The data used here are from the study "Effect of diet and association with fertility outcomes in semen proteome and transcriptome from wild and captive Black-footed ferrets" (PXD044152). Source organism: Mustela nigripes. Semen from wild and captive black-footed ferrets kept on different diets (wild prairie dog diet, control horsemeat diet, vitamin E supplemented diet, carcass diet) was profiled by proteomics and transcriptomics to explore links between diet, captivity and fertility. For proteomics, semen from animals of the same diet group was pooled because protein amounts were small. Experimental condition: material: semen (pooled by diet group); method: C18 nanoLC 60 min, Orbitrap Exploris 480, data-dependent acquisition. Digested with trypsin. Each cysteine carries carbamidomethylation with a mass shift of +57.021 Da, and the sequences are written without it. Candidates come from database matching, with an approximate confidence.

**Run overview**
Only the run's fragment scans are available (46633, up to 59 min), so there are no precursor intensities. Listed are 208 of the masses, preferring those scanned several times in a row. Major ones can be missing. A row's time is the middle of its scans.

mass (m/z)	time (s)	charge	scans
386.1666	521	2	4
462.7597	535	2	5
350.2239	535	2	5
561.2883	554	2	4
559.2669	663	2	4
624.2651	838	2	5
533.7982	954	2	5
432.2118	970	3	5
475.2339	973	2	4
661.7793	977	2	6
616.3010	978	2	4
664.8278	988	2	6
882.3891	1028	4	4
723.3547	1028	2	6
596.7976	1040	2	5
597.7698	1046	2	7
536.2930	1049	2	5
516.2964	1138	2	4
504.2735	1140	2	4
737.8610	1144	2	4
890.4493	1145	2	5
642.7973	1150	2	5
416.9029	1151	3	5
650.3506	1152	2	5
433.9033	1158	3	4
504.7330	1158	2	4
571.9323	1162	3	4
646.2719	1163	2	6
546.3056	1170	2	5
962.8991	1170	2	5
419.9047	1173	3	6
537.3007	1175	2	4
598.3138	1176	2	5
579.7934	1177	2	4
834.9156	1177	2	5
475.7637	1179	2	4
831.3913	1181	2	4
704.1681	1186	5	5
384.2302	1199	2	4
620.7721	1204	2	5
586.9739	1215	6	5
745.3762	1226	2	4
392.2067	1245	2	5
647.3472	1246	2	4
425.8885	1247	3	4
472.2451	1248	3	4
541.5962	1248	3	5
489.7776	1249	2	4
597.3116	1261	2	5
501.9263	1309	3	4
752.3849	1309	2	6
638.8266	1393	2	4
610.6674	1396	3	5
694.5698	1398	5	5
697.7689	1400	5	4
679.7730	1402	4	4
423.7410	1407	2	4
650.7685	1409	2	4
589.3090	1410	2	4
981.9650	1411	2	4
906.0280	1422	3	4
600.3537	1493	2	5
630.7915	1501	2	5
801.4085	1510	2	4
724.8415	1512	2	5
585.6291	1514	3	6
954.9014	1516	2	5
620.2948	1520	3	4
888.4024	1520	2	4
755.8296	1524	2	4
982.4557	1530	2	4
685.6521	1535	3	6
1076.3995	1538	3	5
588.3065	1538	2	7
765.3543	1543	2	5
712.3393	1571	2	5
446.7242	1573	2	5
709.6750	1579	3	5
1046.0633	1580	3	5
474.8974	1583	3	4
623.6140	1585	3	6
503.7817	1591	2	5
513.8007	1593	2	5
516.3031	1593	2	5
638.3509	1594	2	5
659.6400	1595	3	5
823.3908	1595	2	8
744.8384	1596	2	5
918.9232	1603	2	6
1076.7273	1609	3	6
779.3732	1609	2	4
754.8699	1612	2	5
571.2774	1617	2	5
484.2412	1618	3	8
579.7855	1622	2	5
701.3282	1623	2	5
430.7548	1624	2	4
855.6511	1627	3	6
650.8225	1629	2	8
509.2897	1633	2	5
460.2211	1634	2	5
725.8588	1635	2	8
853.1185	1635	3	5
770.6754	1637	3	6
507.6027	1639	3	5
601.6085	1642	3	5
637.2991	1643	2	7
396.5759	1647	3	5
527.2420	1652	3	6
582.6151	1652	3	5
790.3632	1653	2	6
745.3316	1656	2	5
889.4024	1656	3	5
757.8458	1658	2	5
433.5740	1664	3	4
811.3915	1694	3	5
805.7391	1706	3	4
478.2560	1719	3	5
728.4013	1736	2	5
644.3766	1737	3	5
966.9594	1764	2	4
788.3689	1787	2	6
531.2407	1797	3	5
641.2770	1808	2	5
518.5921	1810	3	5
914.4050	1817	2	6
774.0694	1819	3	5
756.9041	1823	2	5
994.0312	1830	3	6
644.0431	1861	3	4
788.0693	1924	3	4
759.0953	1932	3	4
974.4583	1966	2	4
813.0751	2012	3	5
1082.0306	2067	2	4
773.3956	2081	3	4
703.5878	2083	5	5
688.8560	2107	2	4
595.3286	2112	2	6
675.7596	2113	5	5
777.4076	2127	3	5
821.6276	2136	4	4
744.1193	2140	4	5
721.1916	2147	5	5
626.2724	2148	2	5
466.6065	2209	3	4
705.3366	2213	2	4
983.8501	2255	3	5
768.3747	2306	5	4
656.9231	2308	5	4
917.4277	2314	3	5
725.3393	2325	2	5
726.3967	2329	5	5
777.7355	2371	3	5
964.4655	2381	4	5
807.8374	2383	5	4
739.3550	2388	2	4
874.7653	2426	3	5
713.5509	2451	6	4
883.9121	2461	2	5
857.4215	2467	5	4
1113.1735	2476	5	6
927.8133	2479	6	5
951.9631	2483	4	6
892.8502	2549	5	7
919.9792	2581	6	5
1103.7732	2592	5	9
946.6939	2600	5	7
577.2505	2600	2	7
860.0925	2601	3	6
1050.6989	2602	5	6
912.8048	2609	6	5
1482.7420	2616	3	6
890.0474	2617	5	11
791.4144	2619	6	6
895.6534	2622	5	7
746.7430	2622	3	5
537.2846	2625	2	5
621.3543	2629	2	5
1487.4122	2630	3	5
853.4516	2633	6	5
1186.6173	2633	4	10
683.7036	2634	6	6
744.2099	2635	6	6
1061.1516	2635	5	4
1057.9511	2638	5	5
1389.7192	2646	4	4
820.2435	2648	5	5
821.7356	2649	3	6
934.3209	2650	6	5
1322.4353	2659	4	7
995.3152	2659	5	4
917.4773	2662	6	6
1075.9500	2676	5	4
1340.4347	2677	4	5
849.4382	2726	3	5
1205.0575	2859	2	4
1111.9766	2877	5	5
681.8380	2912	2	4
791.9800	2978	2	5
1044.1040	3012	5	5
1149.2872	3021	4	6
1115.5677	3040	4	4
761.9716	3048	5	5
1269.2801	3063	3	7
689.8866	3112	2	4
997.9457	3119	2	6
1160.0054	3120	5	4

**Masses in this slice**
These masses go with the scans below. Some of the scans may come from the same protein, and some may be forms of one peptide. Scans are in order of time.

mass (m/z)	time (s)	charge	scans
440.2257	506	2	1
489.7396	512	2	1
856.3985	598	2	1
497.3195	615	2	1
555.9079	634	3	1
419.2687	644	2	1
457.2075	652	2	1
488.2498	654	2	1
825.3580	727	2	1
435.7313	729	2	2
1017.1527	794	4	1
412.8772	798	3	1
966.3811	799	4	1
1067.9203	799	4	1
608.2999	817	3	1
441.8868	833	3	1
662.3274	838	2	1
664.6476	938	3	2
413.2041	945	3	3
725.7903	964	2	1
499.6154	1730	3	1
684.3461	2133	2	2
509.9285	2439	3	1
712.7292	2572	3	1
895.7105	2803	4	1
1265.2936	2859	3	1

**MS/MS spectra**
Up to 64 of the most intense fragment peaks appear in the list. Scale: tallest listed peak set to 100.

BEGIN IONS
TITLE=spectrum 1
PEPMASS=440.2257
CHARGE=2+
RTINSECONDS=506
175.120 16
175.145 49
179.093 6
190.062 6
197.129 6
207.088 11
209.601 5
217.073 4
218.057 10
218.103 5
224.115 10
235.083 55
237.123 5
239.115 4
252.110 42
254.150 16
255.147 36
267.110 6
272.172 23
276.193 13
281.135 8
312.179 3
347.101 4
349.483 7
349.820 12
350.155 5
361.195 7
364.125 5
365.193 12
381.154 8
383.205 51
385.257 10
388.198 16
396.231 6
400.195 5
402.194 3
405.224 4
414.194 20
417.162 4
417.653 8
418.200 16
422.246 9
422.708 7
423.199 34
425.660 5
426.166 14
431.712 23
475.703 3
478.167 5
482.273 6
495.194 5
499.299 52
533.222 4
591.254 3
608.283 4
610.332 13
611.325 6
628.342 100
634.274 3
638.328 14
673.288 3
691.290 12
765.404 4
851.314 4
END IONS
Identified fragments:
y1: 175.120
y2: 272.172
y3: 385.257
y4: 499.299
y5: 628.342
y6: 765.404
y6++: 383.205
b2: 252.110
b3: 381.154
b4: 495.194
b5: 608.283
y2-NH3: 255.147
y4-NH3: 482.273
y5-H2O: 610.332
b2-NH3: 235.083
b3-NH3: 364.125
b4-NH3: 478.167
b5-NH3: 591.254
a2: 224.115
p-NH3++: 431.712
int(HE-CO): 239.115
int(HE): 267.110
Sequences that fit:
* NHENLPR, high
From: Titin isoform X1 (LOC101684593, A0A8U0S5D8, Mustela putorius)

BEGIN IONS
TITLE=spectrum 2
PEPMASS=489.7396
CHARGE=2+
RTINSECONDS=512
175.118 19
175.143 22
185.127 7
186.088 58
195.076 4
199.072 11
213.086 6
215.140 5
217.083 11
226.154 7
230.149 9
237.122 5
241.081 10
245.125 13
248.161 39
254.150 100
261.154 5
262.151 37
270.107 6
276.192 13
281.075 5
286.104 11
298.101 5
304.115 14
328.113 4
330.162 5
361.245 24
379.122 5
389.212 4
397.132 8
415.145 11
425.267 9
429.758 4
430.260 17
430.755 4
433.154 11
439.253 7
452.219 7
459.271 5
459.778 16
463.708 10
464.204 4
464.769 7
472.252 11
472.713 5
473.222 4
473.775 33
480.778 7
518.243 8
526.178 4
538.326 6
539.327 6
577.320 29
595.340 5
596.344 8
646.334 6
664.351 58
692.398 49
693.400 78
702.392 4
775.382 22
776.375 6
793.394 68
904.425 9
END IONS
Identified fragments:
y2: 248.161
y3: 361.245
y5: 577.320
y6: 664.351
y7: 793.394
b2: 186.088
y2-H2O: 230.149
y7-H2O: 775.382
y7-NH3: 776.375
y8-NH3: 904.425
b3-NH3: 298.101
int(ESS-H2O): 286.104
int(ESS): 304.115
int(ESSE): 433.154
Sequences that fit:
* GQESSELTK, fairly high
From: Titin isoform X1 (LOC101684593, A0A8U0S5D8, Mustela putorius)

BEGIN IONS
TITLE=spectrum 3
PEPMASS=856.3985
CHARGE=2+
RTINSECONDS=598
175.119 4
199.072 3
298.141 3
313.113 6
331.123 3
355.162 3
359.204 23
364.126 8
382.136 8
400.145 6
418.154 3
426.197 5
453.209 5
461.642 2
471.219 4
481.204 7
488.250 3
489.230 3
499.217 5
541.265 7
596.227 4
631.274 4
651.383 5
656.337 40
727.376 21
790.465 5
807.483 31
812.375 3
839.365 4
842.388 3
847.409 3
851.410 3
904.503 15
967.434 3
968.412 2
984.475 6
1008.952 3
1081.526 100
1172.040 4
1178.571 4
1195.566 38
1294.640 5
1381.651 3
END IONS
Identified fragments:
y1: 175.119
y3: 359.204
y4: 488.250
y6: 656.337
y7: 727.376
y9: 984.475
y10: 1081.526
y10++: 541.265
y11: 1195.566
y12: 1294.640
y13: 1381.651
b4: 331.123
b5: 418.154
b7: 631.274
y4-NH3: 471.219
y9-NH3: 967.434
b4-H2O: 313.113
b5-H2O: 400.145
b6-H2O: 499.217
b9-NH3: 839.365
b10-NH3: 968.412
int(EAP): 298.141
int(PQE): 355.162
int(PQEA): 426.197
Sequences that fit:
* EGGSSVNPQEAPAEPSR, high
From: Titin isoform X1 (LOC101684593, A0A8U0S5D8, Mustela putorius)

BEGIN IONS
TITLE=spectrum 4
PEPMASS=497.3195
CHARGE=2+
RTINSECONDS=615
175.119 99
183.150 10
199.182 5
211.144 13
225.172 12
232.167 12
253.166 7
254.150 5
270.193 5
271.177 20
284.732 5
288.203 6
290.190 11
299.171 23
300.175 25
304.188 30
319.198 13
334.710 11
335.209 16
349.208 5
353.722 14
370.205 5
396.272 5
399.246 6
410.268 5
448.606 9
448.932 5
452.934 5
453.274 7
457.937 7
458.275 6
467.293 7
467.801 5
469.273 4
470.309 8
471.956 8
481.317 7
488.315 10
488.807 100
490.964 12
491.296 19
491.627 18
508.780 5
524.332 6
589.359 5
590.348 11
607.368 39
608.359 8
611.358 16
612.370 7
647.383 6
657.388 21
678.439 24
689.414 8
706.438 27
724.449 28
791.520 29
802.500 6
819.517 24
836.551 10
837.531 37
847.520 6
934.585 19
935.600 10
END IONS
Identified fragments:
y1: 175.119
y2: 288.203
y4: 524.332
y5: 611.358
y6: 724.449
y7: 837.531
b2: 270.193
b4: 470.309
b5: 607.368
b5++: 304.188
b6: 706.438
b6++: 353.722
b7: 819.517
b7++: 410.268
y2-NH3: 271.177
b2-NH3: 253.166
b5-H2O: 589.359
b6-NH3: 689.414
b7-NH3: 802.500
a6: 678.439
p-H2O++: 488.315
p-NH3++: 488.807
Sequences that fit:
* RLISHVIR, high
From: Titin isoform X1 (LOC101684593, A0A8U0S5D8, Mustela putorius)

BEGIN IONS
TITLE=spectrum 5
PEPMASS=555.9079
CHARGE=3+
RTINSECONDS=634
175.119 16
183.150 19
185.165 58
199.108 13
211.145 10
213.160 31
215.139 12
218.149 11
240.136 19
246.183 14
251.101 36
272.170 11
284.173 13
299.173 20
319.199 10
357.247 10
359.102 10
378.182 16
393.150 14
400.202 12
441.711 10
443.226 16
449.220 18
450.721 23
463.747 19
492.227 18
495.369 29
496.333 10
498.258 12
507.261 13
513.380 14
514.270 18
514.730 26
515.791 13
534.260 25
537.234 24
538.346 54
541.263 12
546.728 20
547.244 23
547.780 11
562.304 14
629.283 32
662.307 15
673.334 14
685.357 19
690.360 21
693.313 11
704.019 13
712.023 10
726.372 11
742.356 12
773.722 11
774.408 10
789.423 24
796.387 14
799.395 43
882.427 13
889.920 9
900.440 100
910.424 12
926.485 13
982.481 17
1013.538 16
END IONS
Identified fragments:
y2: 218.149
y3: 378.182
y4: 449.220
y5: 562.304
y6: 690.360
y7: 789.423
y8: 926.485
y8++: 463.747
y9++: 514.270
y6-NH3: 673.334
y12-H2O++: 693.313
b3-CH4SO: 359.102
Sequences that fit:
* M[Oxidation]DCSETHVQLACAK, fairly high
From: Titin isoform X1 (LOC101684593, A0A8U0S5D8, Mustela putorius)

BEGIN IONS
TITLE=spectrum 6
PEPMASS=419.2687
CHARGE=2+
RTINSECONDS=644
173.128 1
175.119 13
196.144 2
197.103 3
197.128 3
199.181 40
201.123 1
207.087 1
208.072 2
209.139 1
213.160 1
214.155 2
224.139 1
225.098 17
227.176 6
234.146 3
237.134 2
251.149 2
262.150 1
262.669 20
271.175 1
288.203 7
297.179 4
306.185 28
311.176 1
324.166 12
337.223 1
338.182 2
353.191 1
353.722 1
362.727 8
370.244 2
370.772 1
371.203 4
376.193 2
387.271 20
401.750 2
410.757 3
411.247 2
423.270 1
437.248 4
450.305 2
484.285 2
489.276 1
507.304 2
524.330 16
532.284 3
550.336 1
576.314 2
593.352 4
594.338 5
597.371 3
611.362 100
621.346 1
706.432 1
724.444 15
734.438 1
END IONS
Against scan 4, this peptide measures about 156.10 Da lighter. The peaks in common include scan 4's y1, y2, y4, y5 and y6. Shifted by that mass: scan 4's b6 to 550.336 (b5 here).
Identified fragments:
y1: 175.119
y2: 288.203
y3: 387.271
y4: 524.330
y4++: 262.669
y5: 611.362
y5++: 306.185
y6: 724.444
y6++: 362.727
b2: 227.176
b5: 550.336
y2-NH3: 271.175
y3-NH3: 370.244
y4-NH3: 507.304
y5-H2O: 593.352
y5-NH3: 594.338
y5-H2O++: 297.179
y6-H2O: 706.432
y6-H2O++: 353.722
a2: 199.181
p-NH3++: 410.757
int(IS-CO): 173.128
int(SH-CO): 197.103
int(IS): 201.123
int(SH-H2O): 207.087
int(HV-CO): 209.139
int(VI): 213.160
int(SH): 225.098
int(HV): 237.134
int(SHV): 324.166
int(ISH): 338.182
int(ISHV): 437.248
Sequences that fit:
* LISHVIR, high
From: Titin isoform X1 (LOC101684593, A0A8U0S5D8, Mustela putorius)

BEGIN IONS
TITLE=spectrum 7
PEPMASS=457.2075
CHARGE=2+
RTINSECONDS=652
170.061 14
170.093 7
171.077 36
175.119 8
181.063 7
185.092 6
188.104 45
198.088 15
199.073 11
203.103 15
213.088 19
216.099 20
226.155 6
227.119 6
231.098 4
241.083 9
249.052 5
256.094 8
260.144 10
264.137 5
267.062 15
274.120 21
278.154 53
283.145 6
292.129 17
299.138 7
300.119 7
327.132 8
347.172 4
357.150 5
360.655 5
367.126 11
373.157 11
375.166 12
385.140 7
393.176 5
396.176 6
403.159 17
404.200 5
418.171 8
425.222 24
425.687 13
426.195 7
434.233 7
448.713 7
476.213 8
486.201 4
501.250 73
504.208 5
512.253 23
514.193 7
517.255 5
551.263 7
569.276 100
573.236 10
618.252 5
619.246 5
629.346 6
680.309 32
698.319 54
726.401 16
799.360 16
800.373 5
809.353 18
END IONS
Identified fragments:
y2: 278.154
y3: 425.222
y4: 512.253
y5: 569.276
y6: 698.319
y7: 799.360
b2: 216.099
y2-H2O: 260.144
y5-H2O: 551.263
y6-H2O: 680.309
b2-H2O: 198.088
b2-NH3: 199.073
b3-H2O: 327.132
b4-NH3: 385.140
b6-H2O: 618.252
a2: 188.104
int(TE-CO): 203.103
int(TE-H2O): 213.088
int(TE): 231.098
int(GSF-H2O): 274.120
int(GSF): 292.129
Sequences that fit:
* NTEGSFMK, high
From: Titin isoform X1 (LOC101684593, A0A8U0S5D8, Mustela putorius)

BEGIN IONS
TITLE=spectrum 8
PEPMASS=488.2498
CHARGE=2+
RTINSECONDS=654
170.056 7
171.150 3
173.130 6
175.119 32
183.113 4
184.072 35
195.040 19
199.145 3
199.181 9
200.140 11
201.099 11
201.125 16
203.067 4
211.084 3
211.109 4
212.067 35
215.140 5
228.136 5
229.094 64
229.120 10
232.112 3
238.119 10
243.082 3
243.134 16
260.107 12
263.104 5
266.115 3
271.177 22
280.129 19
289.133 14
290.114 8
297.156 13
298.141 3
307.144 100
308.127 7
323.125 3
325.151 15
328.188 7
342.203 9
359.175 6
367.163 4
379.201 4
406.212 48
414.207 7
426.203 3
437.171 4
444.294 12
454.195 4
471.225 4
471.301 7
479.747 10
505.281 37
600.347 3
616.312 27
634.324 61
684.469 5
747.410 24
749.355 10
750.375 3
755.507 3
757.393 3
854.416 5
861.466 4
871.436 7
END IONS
Identified fragments:
y2: 307.144
y3: 406.212
y4: 505.281
y5: 634.324
y6: 747.410
b2: 229.094
b4: 471.225
y2-H2O: 289.133
y2-NH3: 290.114
y5-H2O: 616.312
b2-H2O: 211.084
b2-NH3: 212.067
b3-NH3: 325.151
b4-NH3: 454.195
a2: 201.099
int(VV-CO): 171.150
int(VV): 199.145
int(NI-CO): 200.140
int(EV-CO): 201.125
int(EV-H2O): 211.109
int(IE-CO): 215.140
int(NI): 228.136
int(EV): 229.120
int(VC-CO): 232.112
int(IE): 243.134
int(VC): 260.107
int(EVV): 328.188
int(IEV): 342.203
int(VVC): 359.175
Sequences that fit:
* NNIEVVCK, high
From: Titin isoform X1 (LOC101684593, A0A8U0S5D8, Mustela putorius)

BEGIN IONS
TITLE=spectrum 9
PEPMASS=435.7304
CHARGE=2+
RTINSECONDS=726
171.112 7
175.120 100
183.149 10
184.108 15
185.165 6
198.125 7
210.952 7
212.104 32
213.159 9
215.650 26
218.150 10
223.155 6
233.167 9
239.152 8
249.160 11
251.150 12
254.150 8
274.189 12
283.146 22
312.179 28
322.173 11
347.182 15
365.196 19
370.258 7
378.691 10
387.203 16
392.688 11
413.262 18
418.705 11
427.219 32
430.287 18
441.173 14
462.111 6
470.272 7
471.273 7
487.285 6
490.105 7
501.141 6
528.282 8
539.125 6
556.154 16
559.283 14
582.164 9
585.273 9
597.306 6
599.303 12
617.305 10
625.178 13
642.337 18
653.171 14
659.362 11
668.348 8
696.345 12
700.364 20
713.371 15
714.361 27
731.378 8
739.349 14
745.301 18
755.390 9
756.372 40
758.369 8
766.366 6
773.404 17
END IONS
Identified fragments:
y1: 175.120
y3: 430.287
y5: 659.362
y6: 773.404
y6++: 387.203
b2: 212.104
b4: 441.173
b6: 696.345
y3-NH3: 413.262
y5-NH3: 642.337
y6-H2O: 755.390
y6-NH3: 756.372
y6-NH3++: 378.691
a2: 184.108
a6: 668.348
p-NH3++: 427.219
Sequences that fit:
* PNNDVRR, medium
From: Titin isoform X1 (LOC101684593, A0A8U0S5D8, Mustela putorius), if the peptide is right

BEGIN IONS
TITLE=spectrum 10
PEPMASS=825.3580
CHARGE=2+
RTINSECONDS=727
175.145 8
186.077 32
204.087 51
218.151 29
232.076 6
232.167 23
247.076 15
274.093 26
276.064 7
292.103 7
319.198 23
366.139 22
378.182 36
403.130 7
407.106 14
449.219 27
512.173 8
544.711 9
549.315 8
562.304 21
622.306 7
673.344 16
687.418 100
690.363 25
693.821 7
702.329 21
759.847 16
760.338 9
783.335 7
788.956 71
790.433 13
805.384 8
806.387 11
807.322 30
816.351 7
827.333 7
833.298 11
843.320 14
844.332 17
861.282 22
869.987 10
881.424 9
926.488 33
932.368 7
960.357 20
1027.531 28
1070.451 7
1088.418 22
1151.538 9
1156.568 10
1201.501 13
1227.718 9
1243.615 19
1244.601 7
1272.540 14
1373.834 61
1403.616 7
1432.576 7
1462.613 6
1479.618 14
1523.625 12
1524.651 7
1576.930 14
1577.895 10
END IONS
Against scan 5, the neutral mass is about 16.00 Da lighter. Recurring here: scan 5's y2, y3, y4, y5, y6 and y8.
Identified fragments:
y2: 218.151
y3: 378.182
y4: 449.219
y5: 562.304
y6: 690.363
y8: 926.488
y9: 1027.531
y10: 1156.568
y11: 1243.615
y11++: 622.306
y12++: 702.329
y13++: 759.847
b2: 247.076
b3: 407.106
b7: 861.282
b8: 960.357
b9: 1088.418
b9++: 544.711
b10: 1201.501
b11: 1272.540
b12: 1432.576
y6-NH3: 673.344
y12-NH3++: 693.821
a7: 833.298
a8: 932.368
p-H2O++: 816.351
Sequences that fit:
* MDCSETHVQLACAK, high
From: Titin isoform X1 (LOC101684593, A0A8U0S5D8, Mustela putorius)

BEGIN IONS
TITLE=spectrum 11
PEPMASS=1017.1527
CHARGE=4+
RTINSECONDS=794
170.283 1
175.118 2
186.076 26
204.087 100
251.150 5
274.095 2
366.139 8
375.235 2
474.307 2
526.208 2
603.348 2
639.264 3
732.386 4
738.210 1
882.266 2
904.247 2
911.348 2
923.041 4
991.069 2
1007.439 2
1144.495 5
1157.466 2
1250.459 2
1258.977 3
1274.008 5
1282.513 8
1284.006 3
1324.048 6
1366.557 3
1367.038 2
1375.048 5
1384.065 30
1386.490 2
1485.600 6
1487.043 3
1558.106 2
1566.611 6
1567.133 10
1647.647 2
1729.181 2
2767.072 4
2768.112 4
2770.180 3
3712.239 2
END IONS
Identified fragments:
y1: 175.118
y3: 375.235
y4: 474.307
y5: 603.348
y6: 732.386
y8: 1007.439
y9: 1144.495
y19++: 1157.466
b2: 251.150
b4: 526.208
oxonium HexNAc-H2O: 186.076
oxonium HexNAc: 204.087
oxonium HexHexNAc: 366.139
Y1+++: 923.041
Y0++: 1282.513
Y1++: 1384.065
Y2++: 1485.600
Y3++: 1566.611
Y4++: 1647.647
Y1: 2767.072
Sequences that fit:
* LHCDSECMTN[Glycan:HexNAc5Hex3]ATHCDEEVSIR, fairly high
From: Titin isoform X1 (LOC101684593, A0A8U0S5D8, Mustela putorius)

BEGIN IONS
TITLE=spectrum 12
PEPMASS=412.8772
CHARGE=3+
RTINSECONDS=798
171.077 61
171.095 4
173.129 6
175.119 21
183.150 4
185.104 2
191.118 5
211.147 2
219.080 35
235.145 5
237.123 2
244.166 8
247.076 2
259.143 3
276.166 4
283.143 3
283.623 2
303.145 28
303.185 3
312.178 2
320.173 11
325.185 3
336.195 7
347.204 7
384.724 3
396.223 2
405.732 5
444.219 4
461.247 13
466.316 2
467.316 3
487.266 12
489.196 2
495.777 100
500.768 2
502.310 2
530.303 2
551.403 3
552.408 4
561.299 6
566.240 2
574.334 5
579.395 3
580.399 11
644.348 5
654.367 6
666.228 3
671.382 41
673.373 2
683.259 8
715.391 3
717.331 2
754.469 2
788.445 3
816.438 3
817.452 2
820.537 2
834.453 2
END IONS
Identified fragments:
y1: 175.119
y2: 276.166
y3: 347.204
y4: 461.247
y5: 574.334
y6: 671.382
y6++: 336.195
y8++: 495.777
y9++: 561.299
b2: 247.076
b4: 566.240
b4++: 283.623
y2-NH3: 259.143
y4-NH3: 444.219
y7-NH3++: 405.732
y8-NH3++: 487.266
a2: 219.080
int(YR): 320.173
int(PLN): 325.185
int(PLNA): 396.223
Sequences that fit:
* DMYRPLNATR, high
From: Titin isoform X1 (LOC101684593, A0A8U0S5D8, Mustela putorius)

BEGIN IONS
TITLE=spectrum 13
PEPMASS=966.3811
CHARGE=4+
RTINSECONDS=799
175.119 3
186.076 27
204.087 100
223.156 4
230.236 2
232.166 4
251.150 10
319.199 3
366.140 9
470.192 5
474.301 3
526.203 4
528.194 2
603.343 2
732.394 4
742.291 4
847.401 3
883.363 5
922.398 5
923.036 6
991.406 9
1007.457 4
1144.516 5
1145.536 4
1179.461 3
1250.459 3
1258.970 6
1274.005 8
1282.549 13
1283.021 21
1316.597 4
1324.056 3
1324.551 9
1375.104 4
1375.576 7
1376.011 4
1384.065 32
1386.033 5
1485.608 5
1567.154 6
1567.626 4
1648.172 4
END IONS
Identified fragments:
y1: 175.119
y4: 474.301
y5: 603.343
y6: 732.394
y7: 847.401
y8: 1007.457
y9: 1144.516
y11: 1316.597
b2: 251.150
b4: 526.203
b6: 742.291
a2: 223.156
oxonium HexNAc-H2O: 186.076
oxonium HexNAc: 204.087
oxonium HexHexNAc: 366.140
oxonium Hex2HexNAc: 528.194
Y1+++: 923.036
Y1++: 1384.065
Y2++: 1485.608
Sequences that fit:
* LHCDSECMTN[Glycan:HexNAc4Hex3]ATHCDEEVSIR, fairly high
From: Titin isoform X1 (LOC101684593, A0A8U0S5D8, Mustela putorius)

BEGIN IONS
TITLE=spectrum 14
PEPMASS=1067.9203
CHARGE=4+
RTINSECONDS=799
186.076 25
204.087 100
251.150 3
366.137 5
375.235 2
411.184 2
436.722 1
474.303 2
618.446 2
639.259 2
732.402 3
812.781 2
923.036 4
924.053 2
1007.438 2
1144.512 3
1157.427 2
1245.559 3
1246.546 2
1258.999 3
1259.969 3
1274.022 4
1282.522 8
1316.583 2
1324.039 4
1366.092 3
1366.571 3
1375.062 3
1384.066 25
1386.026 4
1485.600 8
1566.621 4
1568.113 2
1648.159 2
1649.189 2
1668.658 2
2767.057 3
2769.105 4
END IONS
Identified fragments:
y3: 375.235
y4: 474.303
y6: 732.402
y8: 1007.438
y9: 1144.512
y10: 1245.559
y11: 1316.583
y19++: 1157.427
b2: 251.150
b3: 411.184
oxonium HexNAc-H2O: 186.076
oxonium HexNAc: 204.087
oxonium HexHexNAc: 366.137
Y1+++: 923.036
Y0++: 1282.522
Y1++: 1384.066
Y2++: 1485.600
Y3++: 1566.621
Y1: 2767.057
Sequences that fit:
* LHCDSECMTN[Glycan:HexNAc6Hex3]ATHCDEEVSIR, fairly high
From: Titin isoform X1 (LOC101684593, A0A8U0S5D8, Mustela putorius)

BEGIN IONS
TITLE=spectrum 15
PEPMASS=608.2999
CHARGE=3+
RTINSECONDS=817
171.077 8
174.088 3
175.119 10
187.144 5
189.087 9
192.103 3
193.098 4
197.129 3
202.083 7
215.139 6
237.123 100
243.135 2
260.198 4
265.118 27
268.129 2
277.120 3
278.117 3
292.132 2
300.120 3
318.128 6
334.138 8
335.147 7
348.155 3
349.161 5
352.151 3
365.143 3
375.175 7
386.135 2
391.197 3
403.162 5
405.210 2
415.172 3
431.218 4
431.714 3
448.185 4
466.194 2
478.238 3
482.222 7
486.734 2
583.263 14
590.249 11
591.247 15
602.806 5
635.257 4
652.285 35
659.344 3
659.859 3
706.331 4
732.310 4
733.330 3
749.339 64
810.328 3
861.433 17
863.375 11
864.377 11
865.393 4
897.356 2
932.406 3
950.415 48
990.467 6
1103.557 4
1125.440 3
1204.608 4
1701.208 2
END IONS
Identified fragments:
y8: 861.433
y8++: 431.218
y9: 990.467
y10: 1103.557
y11: 1204.608
y11++: 602.806
y12++: 659.344
b2: 189.087
y9-H2O++: 486.734
b2-H2O: 171.077
Sequences that fit:
* STSTELTIEPEKASSDK, fairly high
From: Titin isoform X1 (LOC101684593, A0A8U0S5D8, Mustela putorius)

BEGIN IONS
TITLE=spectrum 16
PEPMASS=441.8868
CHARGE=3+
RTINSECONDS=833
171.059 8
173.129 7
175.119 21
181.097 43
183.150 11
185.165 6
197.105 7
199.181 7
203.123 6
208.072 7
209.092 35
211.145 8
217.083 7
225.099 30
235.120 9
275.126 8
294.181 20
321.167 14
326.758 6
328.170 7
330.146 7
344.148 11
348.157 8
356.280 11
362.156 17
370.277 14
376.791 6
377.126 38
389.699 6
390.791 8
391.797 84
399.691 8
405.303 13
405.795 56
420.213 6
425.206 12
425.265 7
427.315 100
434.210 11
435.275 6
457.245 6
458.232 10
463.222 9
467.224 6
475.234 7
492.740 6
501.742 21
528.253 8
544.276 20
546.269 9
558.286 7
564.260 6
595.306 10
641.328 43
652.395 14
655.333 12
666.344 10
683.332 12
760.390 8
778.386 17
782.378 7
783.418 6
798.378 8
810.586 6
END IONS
Identified fragments:
y2: 294.181
y3: 457.245
y4: 544.276
y5: 641.328
y5++: 321.167
y6: 778.386
y6++: 389.699
y7++: 458.232
y8++: 501.742
y9++: 558.286
b2: 209.092
b5: 546.269
b6: 683.332
b8++: 434.210
y6-H2O: 760.390
y8-H2O++: 492.740
b5-H2O: 528.253
b8-H2O++: 425.206
a2: 181.097
a6: 655.333
int(PSY-H2O): 330.146
int(SHH-H2O): 344.148
int(PSY): 348.157
int(SHH): 362.156
Sequences that fit:
* [Gln->pyro-Glu]-QPISHHPSYFK, high
From: Titin isoform X1 (LOC101684593, A0A8U0S5D8, Mustela putorius)

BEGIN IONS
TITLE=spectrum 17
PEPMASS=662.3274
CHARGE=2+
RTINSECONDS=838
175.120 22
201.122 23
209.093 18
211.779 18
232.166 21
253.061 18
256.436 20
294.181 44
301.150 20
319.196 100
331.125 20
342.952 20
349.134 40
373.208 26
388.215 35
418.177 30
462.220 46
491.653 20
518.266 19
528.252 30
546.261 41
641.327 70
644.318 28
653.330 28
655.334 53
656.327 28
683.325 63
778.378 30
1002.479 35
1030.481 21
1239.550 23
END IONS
Same neutral mass as scan 16, in a different charge state and at about the same time. Shared peaks include that scan's b2, b5, b6, y2, y5 and y6.
Identified fragments:
y2: 294.181
y5: 641.327
y6: 778.378
y8: 1002.479
b2: 209.093
b5: 546.261
b6: 683.325
b9: 1030.481
b5-H2O: 528.252
a6: 655.334
p-H2O++: 653.330
Sequences that fit:
* [Gln->pyro-Glu]-QPISHHPSYFK, high
From: Titin isoform X1 (LOC101684593, A0A8U0S5D8, Mustela putorius)

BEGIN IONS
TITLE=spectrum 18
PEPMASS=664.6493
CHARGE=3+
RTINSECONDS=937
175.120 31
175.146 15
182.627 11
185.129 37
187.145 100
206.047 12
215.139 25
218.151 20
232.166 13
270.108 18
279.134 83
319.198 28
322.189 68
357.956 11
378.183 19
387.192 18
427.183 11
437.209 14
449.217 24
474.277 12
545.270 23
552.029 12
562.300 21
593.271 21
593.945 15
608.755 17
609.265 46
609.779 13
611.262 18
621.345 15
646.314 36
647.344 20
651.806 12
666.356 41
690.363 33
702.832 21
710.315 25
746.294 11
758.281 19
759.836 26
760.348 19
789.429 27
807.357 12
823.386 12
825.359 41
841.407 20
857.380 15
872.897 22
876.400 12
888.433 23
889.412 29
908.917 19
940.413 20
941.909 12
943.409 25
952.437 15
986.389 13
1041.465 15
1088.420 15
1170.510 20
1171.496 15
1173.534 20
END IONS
Relative to scan 10, the neutral mass is about 342.22 Da heavier. Shared peaks include scan 10's y2, y3, y4, y5, y6 and y13++.
Identified fragments:
y2: 218.151
y3: 378.183
y4: 449.217
y5: 562.300
y6: 690.363
y7: 789.429
y13++: 759.836
y14++: 825.359
y15++: 889.412
y15+++: 593.271
b2: 215.139
b4: 474.277
b11++: 651.806
y5-NH3: 545.270
a2: 187.145
Sequences that fit:
* TLKMDCSETHVQLACAK, high
From: Titin isoform X1 (LOC101684593, A0A8U0S5D8, Mustela putorius)

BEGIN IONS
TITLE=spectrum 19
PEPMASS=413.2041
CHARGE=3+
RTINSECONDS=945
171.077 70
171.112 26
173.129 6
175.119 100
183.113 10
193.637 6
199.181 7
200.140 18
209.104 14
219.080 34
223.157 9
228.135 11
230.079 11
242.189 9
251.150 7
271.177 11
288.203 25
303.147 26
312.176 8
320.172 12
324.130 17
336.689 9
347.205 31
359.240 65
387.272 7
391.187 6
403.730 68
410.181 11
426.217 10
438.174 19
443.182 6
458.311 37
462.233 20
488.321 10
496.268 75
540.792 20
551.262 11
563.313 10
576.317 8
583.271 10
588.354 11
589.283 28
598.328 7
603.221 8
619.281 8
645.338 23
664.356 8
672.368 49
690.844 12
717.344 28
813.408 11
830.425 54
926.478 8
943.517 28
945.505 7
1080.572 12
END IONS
Relative to scan 12, the neutral mass is about 0.98 Da heavier. The peaks in common include that scan's y1 and y3. Shifted by that mass, divided by the ion's charge: that scan's y4 to 462.233, y6 to 672.368, y6++ to 336.689, y8++ to 496.268.
Identified fragments:
y1: 175.119
y3: 347.205
y4: 462.233
y6: 672.368
y6++: 336.689
y8++: 496.268
a2: 219.080
Sequences that fit:
* DMYRPLN[Deamidated]ATR, high
From: Titin isoform X1 (LOC101684593, A0A8U0S5D8, Mustela putorius)

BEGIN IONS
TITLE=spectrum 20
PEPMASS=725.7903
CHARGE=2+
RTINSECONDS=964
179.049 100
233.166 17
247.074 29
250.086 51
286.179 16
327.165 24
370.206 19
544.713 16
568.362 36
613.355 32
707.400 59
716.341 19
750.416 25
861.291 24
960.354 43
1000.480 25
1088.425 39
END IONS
Relative to scan 10, this peptide measures about 199.14 Da lighter. The peaks in common include scan 10's b2, b7, b8, b9 and b9++. Shifted by that mass: scan 10's y3 to 179.049 (y1 here), y4 to 250.086 (y2 here).
Identified fragments:
y1: 179.049
y2: 250.086
b2: 247.074
b7: 861.291
b8: 960.354
b9: 1088.425
b9++: 544.713
Sequences that fit:
* MDCSETHVQLAC, high
From: Titin isoform X1 (LOC101684593, A0A8U0S5D8, Mustela putorius)

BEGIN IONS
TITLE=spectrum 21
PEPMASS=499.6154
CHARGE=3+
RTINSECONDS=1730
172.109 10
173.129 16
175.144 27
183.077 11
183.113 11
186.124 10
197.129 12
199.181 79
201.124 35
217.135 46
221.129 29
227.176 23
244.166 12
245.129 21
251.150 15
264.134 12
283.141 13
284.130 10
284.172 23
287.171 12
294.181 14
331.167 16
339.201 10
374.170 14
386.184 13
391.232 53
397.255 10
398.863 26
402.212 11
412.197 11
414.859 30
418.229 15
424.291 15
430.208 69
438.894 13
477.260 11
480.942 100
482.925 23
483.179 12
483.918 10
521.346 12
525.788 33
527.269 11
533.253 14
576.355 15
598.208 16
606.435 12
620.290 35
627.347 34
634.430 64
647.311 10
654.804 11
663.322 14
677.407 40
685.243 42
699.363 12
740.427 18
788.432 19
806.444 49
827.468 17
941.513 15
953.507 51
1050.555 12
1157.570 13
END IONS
Identified fragments:
y2: 284.172
y3: 397.255
y5: 627.347
y6: 740.427
y7: 827.468
y8: 941.513
y10: 1157.570
b2: 227.176
y9-NH3++: 527.269
a2: 199.181
Sequences that fit:
* LILSENSLTELHK, high
From: Titin isoform X1 (LOC101684593, A0A8U0S5D8, Mustela putorius)

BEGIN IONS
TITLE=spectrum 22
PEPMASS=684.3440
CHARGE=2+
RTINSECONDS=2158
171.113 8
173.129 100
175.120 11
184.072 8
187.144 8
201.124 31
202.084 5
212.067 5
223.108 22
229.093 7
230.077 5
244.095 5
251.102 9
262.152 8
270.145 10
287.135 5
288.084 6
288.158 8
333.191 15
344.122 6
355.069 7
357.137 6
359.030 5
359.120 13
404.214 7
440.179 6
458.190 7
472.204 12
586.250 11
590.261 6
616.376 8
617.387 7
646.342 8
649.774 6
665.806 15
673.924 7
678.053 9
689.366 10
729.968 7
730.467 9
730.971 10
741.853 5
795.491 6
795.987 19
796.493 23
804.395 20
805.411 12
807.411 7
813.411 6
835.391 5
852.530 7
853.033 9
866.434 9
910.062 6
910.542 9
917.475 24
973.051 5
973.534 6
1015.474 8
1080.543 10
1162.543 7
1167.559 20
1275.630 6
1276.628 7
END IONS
Identified fragments:
y2: 333.191
y5: 689.366
y6: 804.395
y7: 917.475
y8: 1080.543
y9: 1167.559
b2: 201.124
b3: 288.158
b3-H2O: 270.145
a2: 173.129
int(DEN): 359.120
int(IDEN): 472.204
Sequences that fit:
* SISYIDENIWK, high
From: Titin isoform X1 (LOC101684593, A0A8U0S5D8, Mustela putorius)

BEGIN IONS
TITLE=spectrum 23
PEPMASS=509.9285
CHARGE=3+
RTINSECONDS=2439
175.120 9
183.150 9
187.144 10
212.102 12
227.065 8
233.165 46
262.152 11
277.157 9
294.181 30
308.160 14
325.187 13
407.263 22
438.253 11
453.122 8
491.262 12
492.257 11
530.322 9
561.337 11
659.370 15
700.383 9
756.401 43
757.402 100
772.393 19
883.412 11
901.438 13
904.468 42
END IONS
Identified fragments:
y2: 294.181
y3: 407.263
y6: 772.393
y7: 901.438
b2: 212.102
b3: 325.187
y2-NH3: 277.157
y7-H2O: 883.412
b3-NH3: 308.160
Sequences that fit:
* NPLTTVEDSYLFK selected as M+1, high
From: Titin isoform X1 (LOC101684593, A0A8U0S5D8, Mustela putorius)

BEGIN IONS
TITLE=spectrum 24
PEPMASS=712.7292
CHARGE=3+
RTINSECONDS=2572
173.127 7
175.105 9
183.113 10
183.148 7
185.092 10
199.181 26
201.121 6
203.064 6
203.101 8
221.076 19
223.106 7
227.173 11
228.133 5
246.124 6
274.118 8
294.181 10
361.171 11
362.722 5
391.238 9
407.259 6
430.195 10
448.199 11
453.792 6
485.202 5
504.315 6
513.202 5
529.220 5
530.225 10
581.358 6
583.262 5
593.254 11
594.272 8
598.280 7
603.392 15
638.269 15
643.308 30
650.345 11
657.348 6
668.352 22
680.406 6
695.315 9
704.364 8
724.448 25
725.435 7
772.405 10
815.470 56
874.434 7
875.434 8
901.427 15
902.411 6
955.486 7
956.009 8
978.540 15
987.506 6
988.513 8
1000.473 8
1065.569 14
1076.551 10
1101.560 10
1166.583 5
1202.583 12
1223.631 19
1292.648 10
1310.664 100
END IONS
Identified fragments:
y2: 294.181
y3: 407.259
y5: 657.348
y7: 901.427
y8: 1000.473
y9: 1101.560
y10: 1202.583
y16++: 955.486
b2: 227.173
b6: 724.448
b6++: 362.722
a2: 199.181
Sequences that fit:
* LILNRNPLTTVEDSYLFK, fairly high
From: Titin isoform X1 (LOC101684593, A0A8U0S5D8, Mustela putorius)

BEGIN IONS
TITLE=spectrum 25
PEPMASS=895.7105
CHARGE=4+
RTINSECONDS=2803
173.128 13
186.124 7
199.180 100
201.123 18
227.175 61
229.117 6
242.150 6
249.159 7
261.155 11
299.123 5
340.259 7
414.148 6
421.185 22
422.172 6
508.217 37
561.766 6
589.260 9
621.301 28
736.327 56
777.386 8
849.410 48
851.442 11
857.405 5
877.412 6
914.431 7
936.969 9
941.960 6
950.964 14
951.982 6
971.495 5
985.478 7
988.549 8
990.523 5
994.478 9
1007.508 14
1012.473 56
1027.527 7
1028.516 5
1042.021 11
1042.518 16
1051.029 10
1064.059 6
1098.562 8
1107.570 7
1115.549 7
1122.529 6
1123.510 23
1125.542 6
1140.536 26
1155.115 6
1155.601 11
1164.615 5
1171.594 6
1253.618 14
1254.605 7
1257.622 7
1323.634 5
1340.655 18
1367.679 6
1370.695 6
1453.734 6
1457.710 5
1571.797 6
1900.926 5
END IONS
Identified fragments:
y2: 261.155
y3: 421.185
y4: 508.217
y5: 621.301
y6: 736.327
y7: 849.410
y8: 1012.473
y9: 1140.536
y10: 1253.618
y11: 1340.655
y12: 1453.734
y19++: 1115.549
b2: 227.175
b3: 340.259
b18++: 1007.508
b19++: 1064.059
y9-H2O: 1122.529
y9-NH3: 1123.510
y9-H2O++: 561.766
y16-NH3++: 941.960
y17-NH3++: 985.478
b21-NH3++: 1155.601
b28-NH3++: 1571.797
a2: 199.180
int(LS-CO): 173.128
int(LS): 201.123
int(LD): 229.117
int(LQ): 242.150
Sequences that fit:
* LILSENSLTELHKDSFEGLLSLQYLDLSCNK, high
From: Titin isoform X1 (LOC101684593, A0A8U0S5D8, Mustela putorius)

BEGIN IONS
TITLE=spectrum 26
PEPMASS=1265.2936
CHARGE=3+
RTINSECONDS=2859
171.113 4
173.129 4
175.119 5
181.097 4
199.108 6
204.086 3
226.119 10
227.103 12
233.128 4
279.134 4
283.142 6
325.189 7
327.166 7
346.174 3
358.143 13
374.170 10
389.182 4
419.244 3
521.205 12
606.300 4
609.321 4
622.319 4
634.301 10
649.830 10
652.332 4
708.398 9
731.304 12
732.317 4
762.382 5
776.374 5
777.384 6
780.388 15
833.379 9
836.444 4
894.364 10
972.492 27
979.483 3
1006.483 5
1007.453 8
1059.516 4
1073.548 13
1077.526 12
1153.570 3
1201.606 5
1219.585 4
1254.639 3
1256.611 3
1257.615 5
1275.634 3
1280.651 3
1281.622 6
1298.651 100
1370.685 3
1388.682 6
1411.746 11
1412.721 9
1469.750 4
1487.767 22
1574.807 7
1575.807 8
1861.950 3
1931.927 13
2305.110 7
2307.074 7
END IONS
Identified fragments:
y1: 175.119
y3: 419.244
y6: 776.374
y8: 972.492
y9: 1073.548
y10: 1201.606
y11: 1298.651
y11++: 649.830
y12: 1411.746
y13: 1574.807
y16: 1931.927
y19: 2305.110
b7: 652.332
b8: 780.388
b10: 1006.483
b11: 1077.526
b13: 1275.634
b14: 1388.682
b15: 1487.767
y11-H2O: 1280.651
y11-NH3: 1281.622
b8-H2O: 762.382
b11-H2O: 1059.516
b13-H2O: 1257.615
b14-H2O: 1370.685
b15-H2O: 1469.750
int(PT-CO): 171.113
int(PT-H2O): 181.097
int(PT): 199.108
int(QP): 226.119
int(PE): 227.103
int(PVQ): 325.189
int(PQT): 327.166
int(PME): 358.143
int(PEF): 374.170
int(PMEY): 521.205
int(PEAPTL): 609.321
int(PVQPEA): 622.319
int(PEFPME): 731.304
y13 isotope: 1575.807
Sequences that fit:
* EAGPTPVQPEAPTLVPEFPMEYLPQTPVNNEMLR selected as M+2, high
From: Titin isoform X1 (LOC101684593, A0A8U0S5D8, Mustela putorius)

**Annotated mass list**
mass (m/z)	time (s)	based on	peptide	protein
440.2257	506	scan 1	NHENLPR	Titin isoform X1 (A0A8U0S5D8)
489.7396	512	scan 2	GQESSELTK	Titin isoform X1 (A0A8U0S5D8)
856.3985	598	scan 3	EGGSSVNPQEAPAEPSR	Titin isoform X1 (A0A8U0S5D8)
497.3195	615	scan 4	RLISHVIR	Titin isoform X1 (A0A8U0S5D8)
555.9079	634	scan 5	M[Oxidation]DCSETHVQLACAK	Titin isoform X1 (A0A8U0S5D8)
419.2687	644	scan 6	LISHVIR	Titin isoform X1 (A0A8U0S5D8)
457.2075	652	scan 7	NTEGSFMK	Titin isoform X1 (A0A8U0S5D8)
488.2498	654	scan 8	NNIEVVCK	Titin isoform X1 (A0A8U0S5D8)
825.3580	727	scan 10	MDCSETHVQLACAK	Titin isoform X1 (A0A8U0S5D8)
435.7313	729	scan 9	PNNDVRR (uncertain)	Titin isoform X1 (A0A8U0S5D8), if the peptide is right
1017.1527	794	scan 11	LHCDSECMTN[Glycan:HexNAc5Hex3]ATHCDEEVSIR	Titin isoform X1 (A0A8U0S5D8)
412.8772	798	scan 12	DMYRPLNATR	Titin isoform X1 (A0A8U0S5D8)
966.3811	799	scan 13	LHCDSECMTN[Glycan:HexNAc4Hex3]ATHCDEEVSIR	Titin isoform X1 (A0A8U0S5D8)
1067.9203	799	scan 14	LHCDSECMTN[Glycan:HexNAc6Hex3]ATHCDEEVSIR	Titin isoform X1 (A0A8U0S5D8)
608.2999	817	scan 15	STSTELTIEPEKASSDK	Titin isoform X1 (A0A8U0S5D8)
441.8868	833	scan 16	[Gln->pyro-Glu]-QPISHHPSYFK	Titin isoform X1 (A0A8U0S5D8)
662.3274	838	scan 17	[Gln->pyro-Glu]-QPISHHPSYFK	Titin isoform X1 (A0A8U0S5D8)
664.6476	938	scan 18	TLKMDCSETHVQLACAK	Titin isoform X1 (A0A8U0S5D8)
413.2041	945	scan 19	DMYRPLN[Deamidated]ATR	Titin isoform X1 (A0A8U0S5D8)
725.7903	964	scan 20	MDCSETHVQLAC	Titin isoform X1 (A0A8U0S5D8)
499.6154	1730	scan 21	LILSENSLTELHK	Titin isoform X1 (A0A8U0S5D8)
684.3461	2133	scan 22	SISYIDENIWK	Titin isoform X1 (A0A8U0S5D8)
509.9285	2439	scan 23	NPLTTVEDSYLFK selected as M+1	Titin isoform X1 (A0A8U0S5D8)
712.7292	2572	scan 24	LILNRNPLTTVEDSYLFK	Titin isoform X1 (A0A8U0S5D8)
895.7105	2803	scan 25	LILSENSLTELHKDSFEGLLSLQYLDLSCNK	Titin isoform X1 (A0A8U0S5D8)
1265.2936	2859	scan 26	EAGPTPVQPEAPTLVPEFPMEYLPQTPVNNEMLR selected as M+2	Titin isoform X1 (A0A8U0S5D8)

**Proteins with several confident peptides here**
- Scans 1, 2, 3, 4, 5, 6, 7, 8, 10, 11, 12, 13, 14, 15, 16, 17, 18, 19, 20, 21, 22, 23, 24, 25 and 26: 20 peptides of Titin isoform X1 (LOC101684593, A0A8U0S5D8, Mustela putorius). These scans cover residues 310-326, 733-777, 3282-3292, 3300-3330, 3375-3392, 3439-3446, 3450-3478, 3486-3502, 3909-3915, 3984-4008, 4056-4064 and 4145-4154 of its 4212 residues. Scan 9 may belong here too.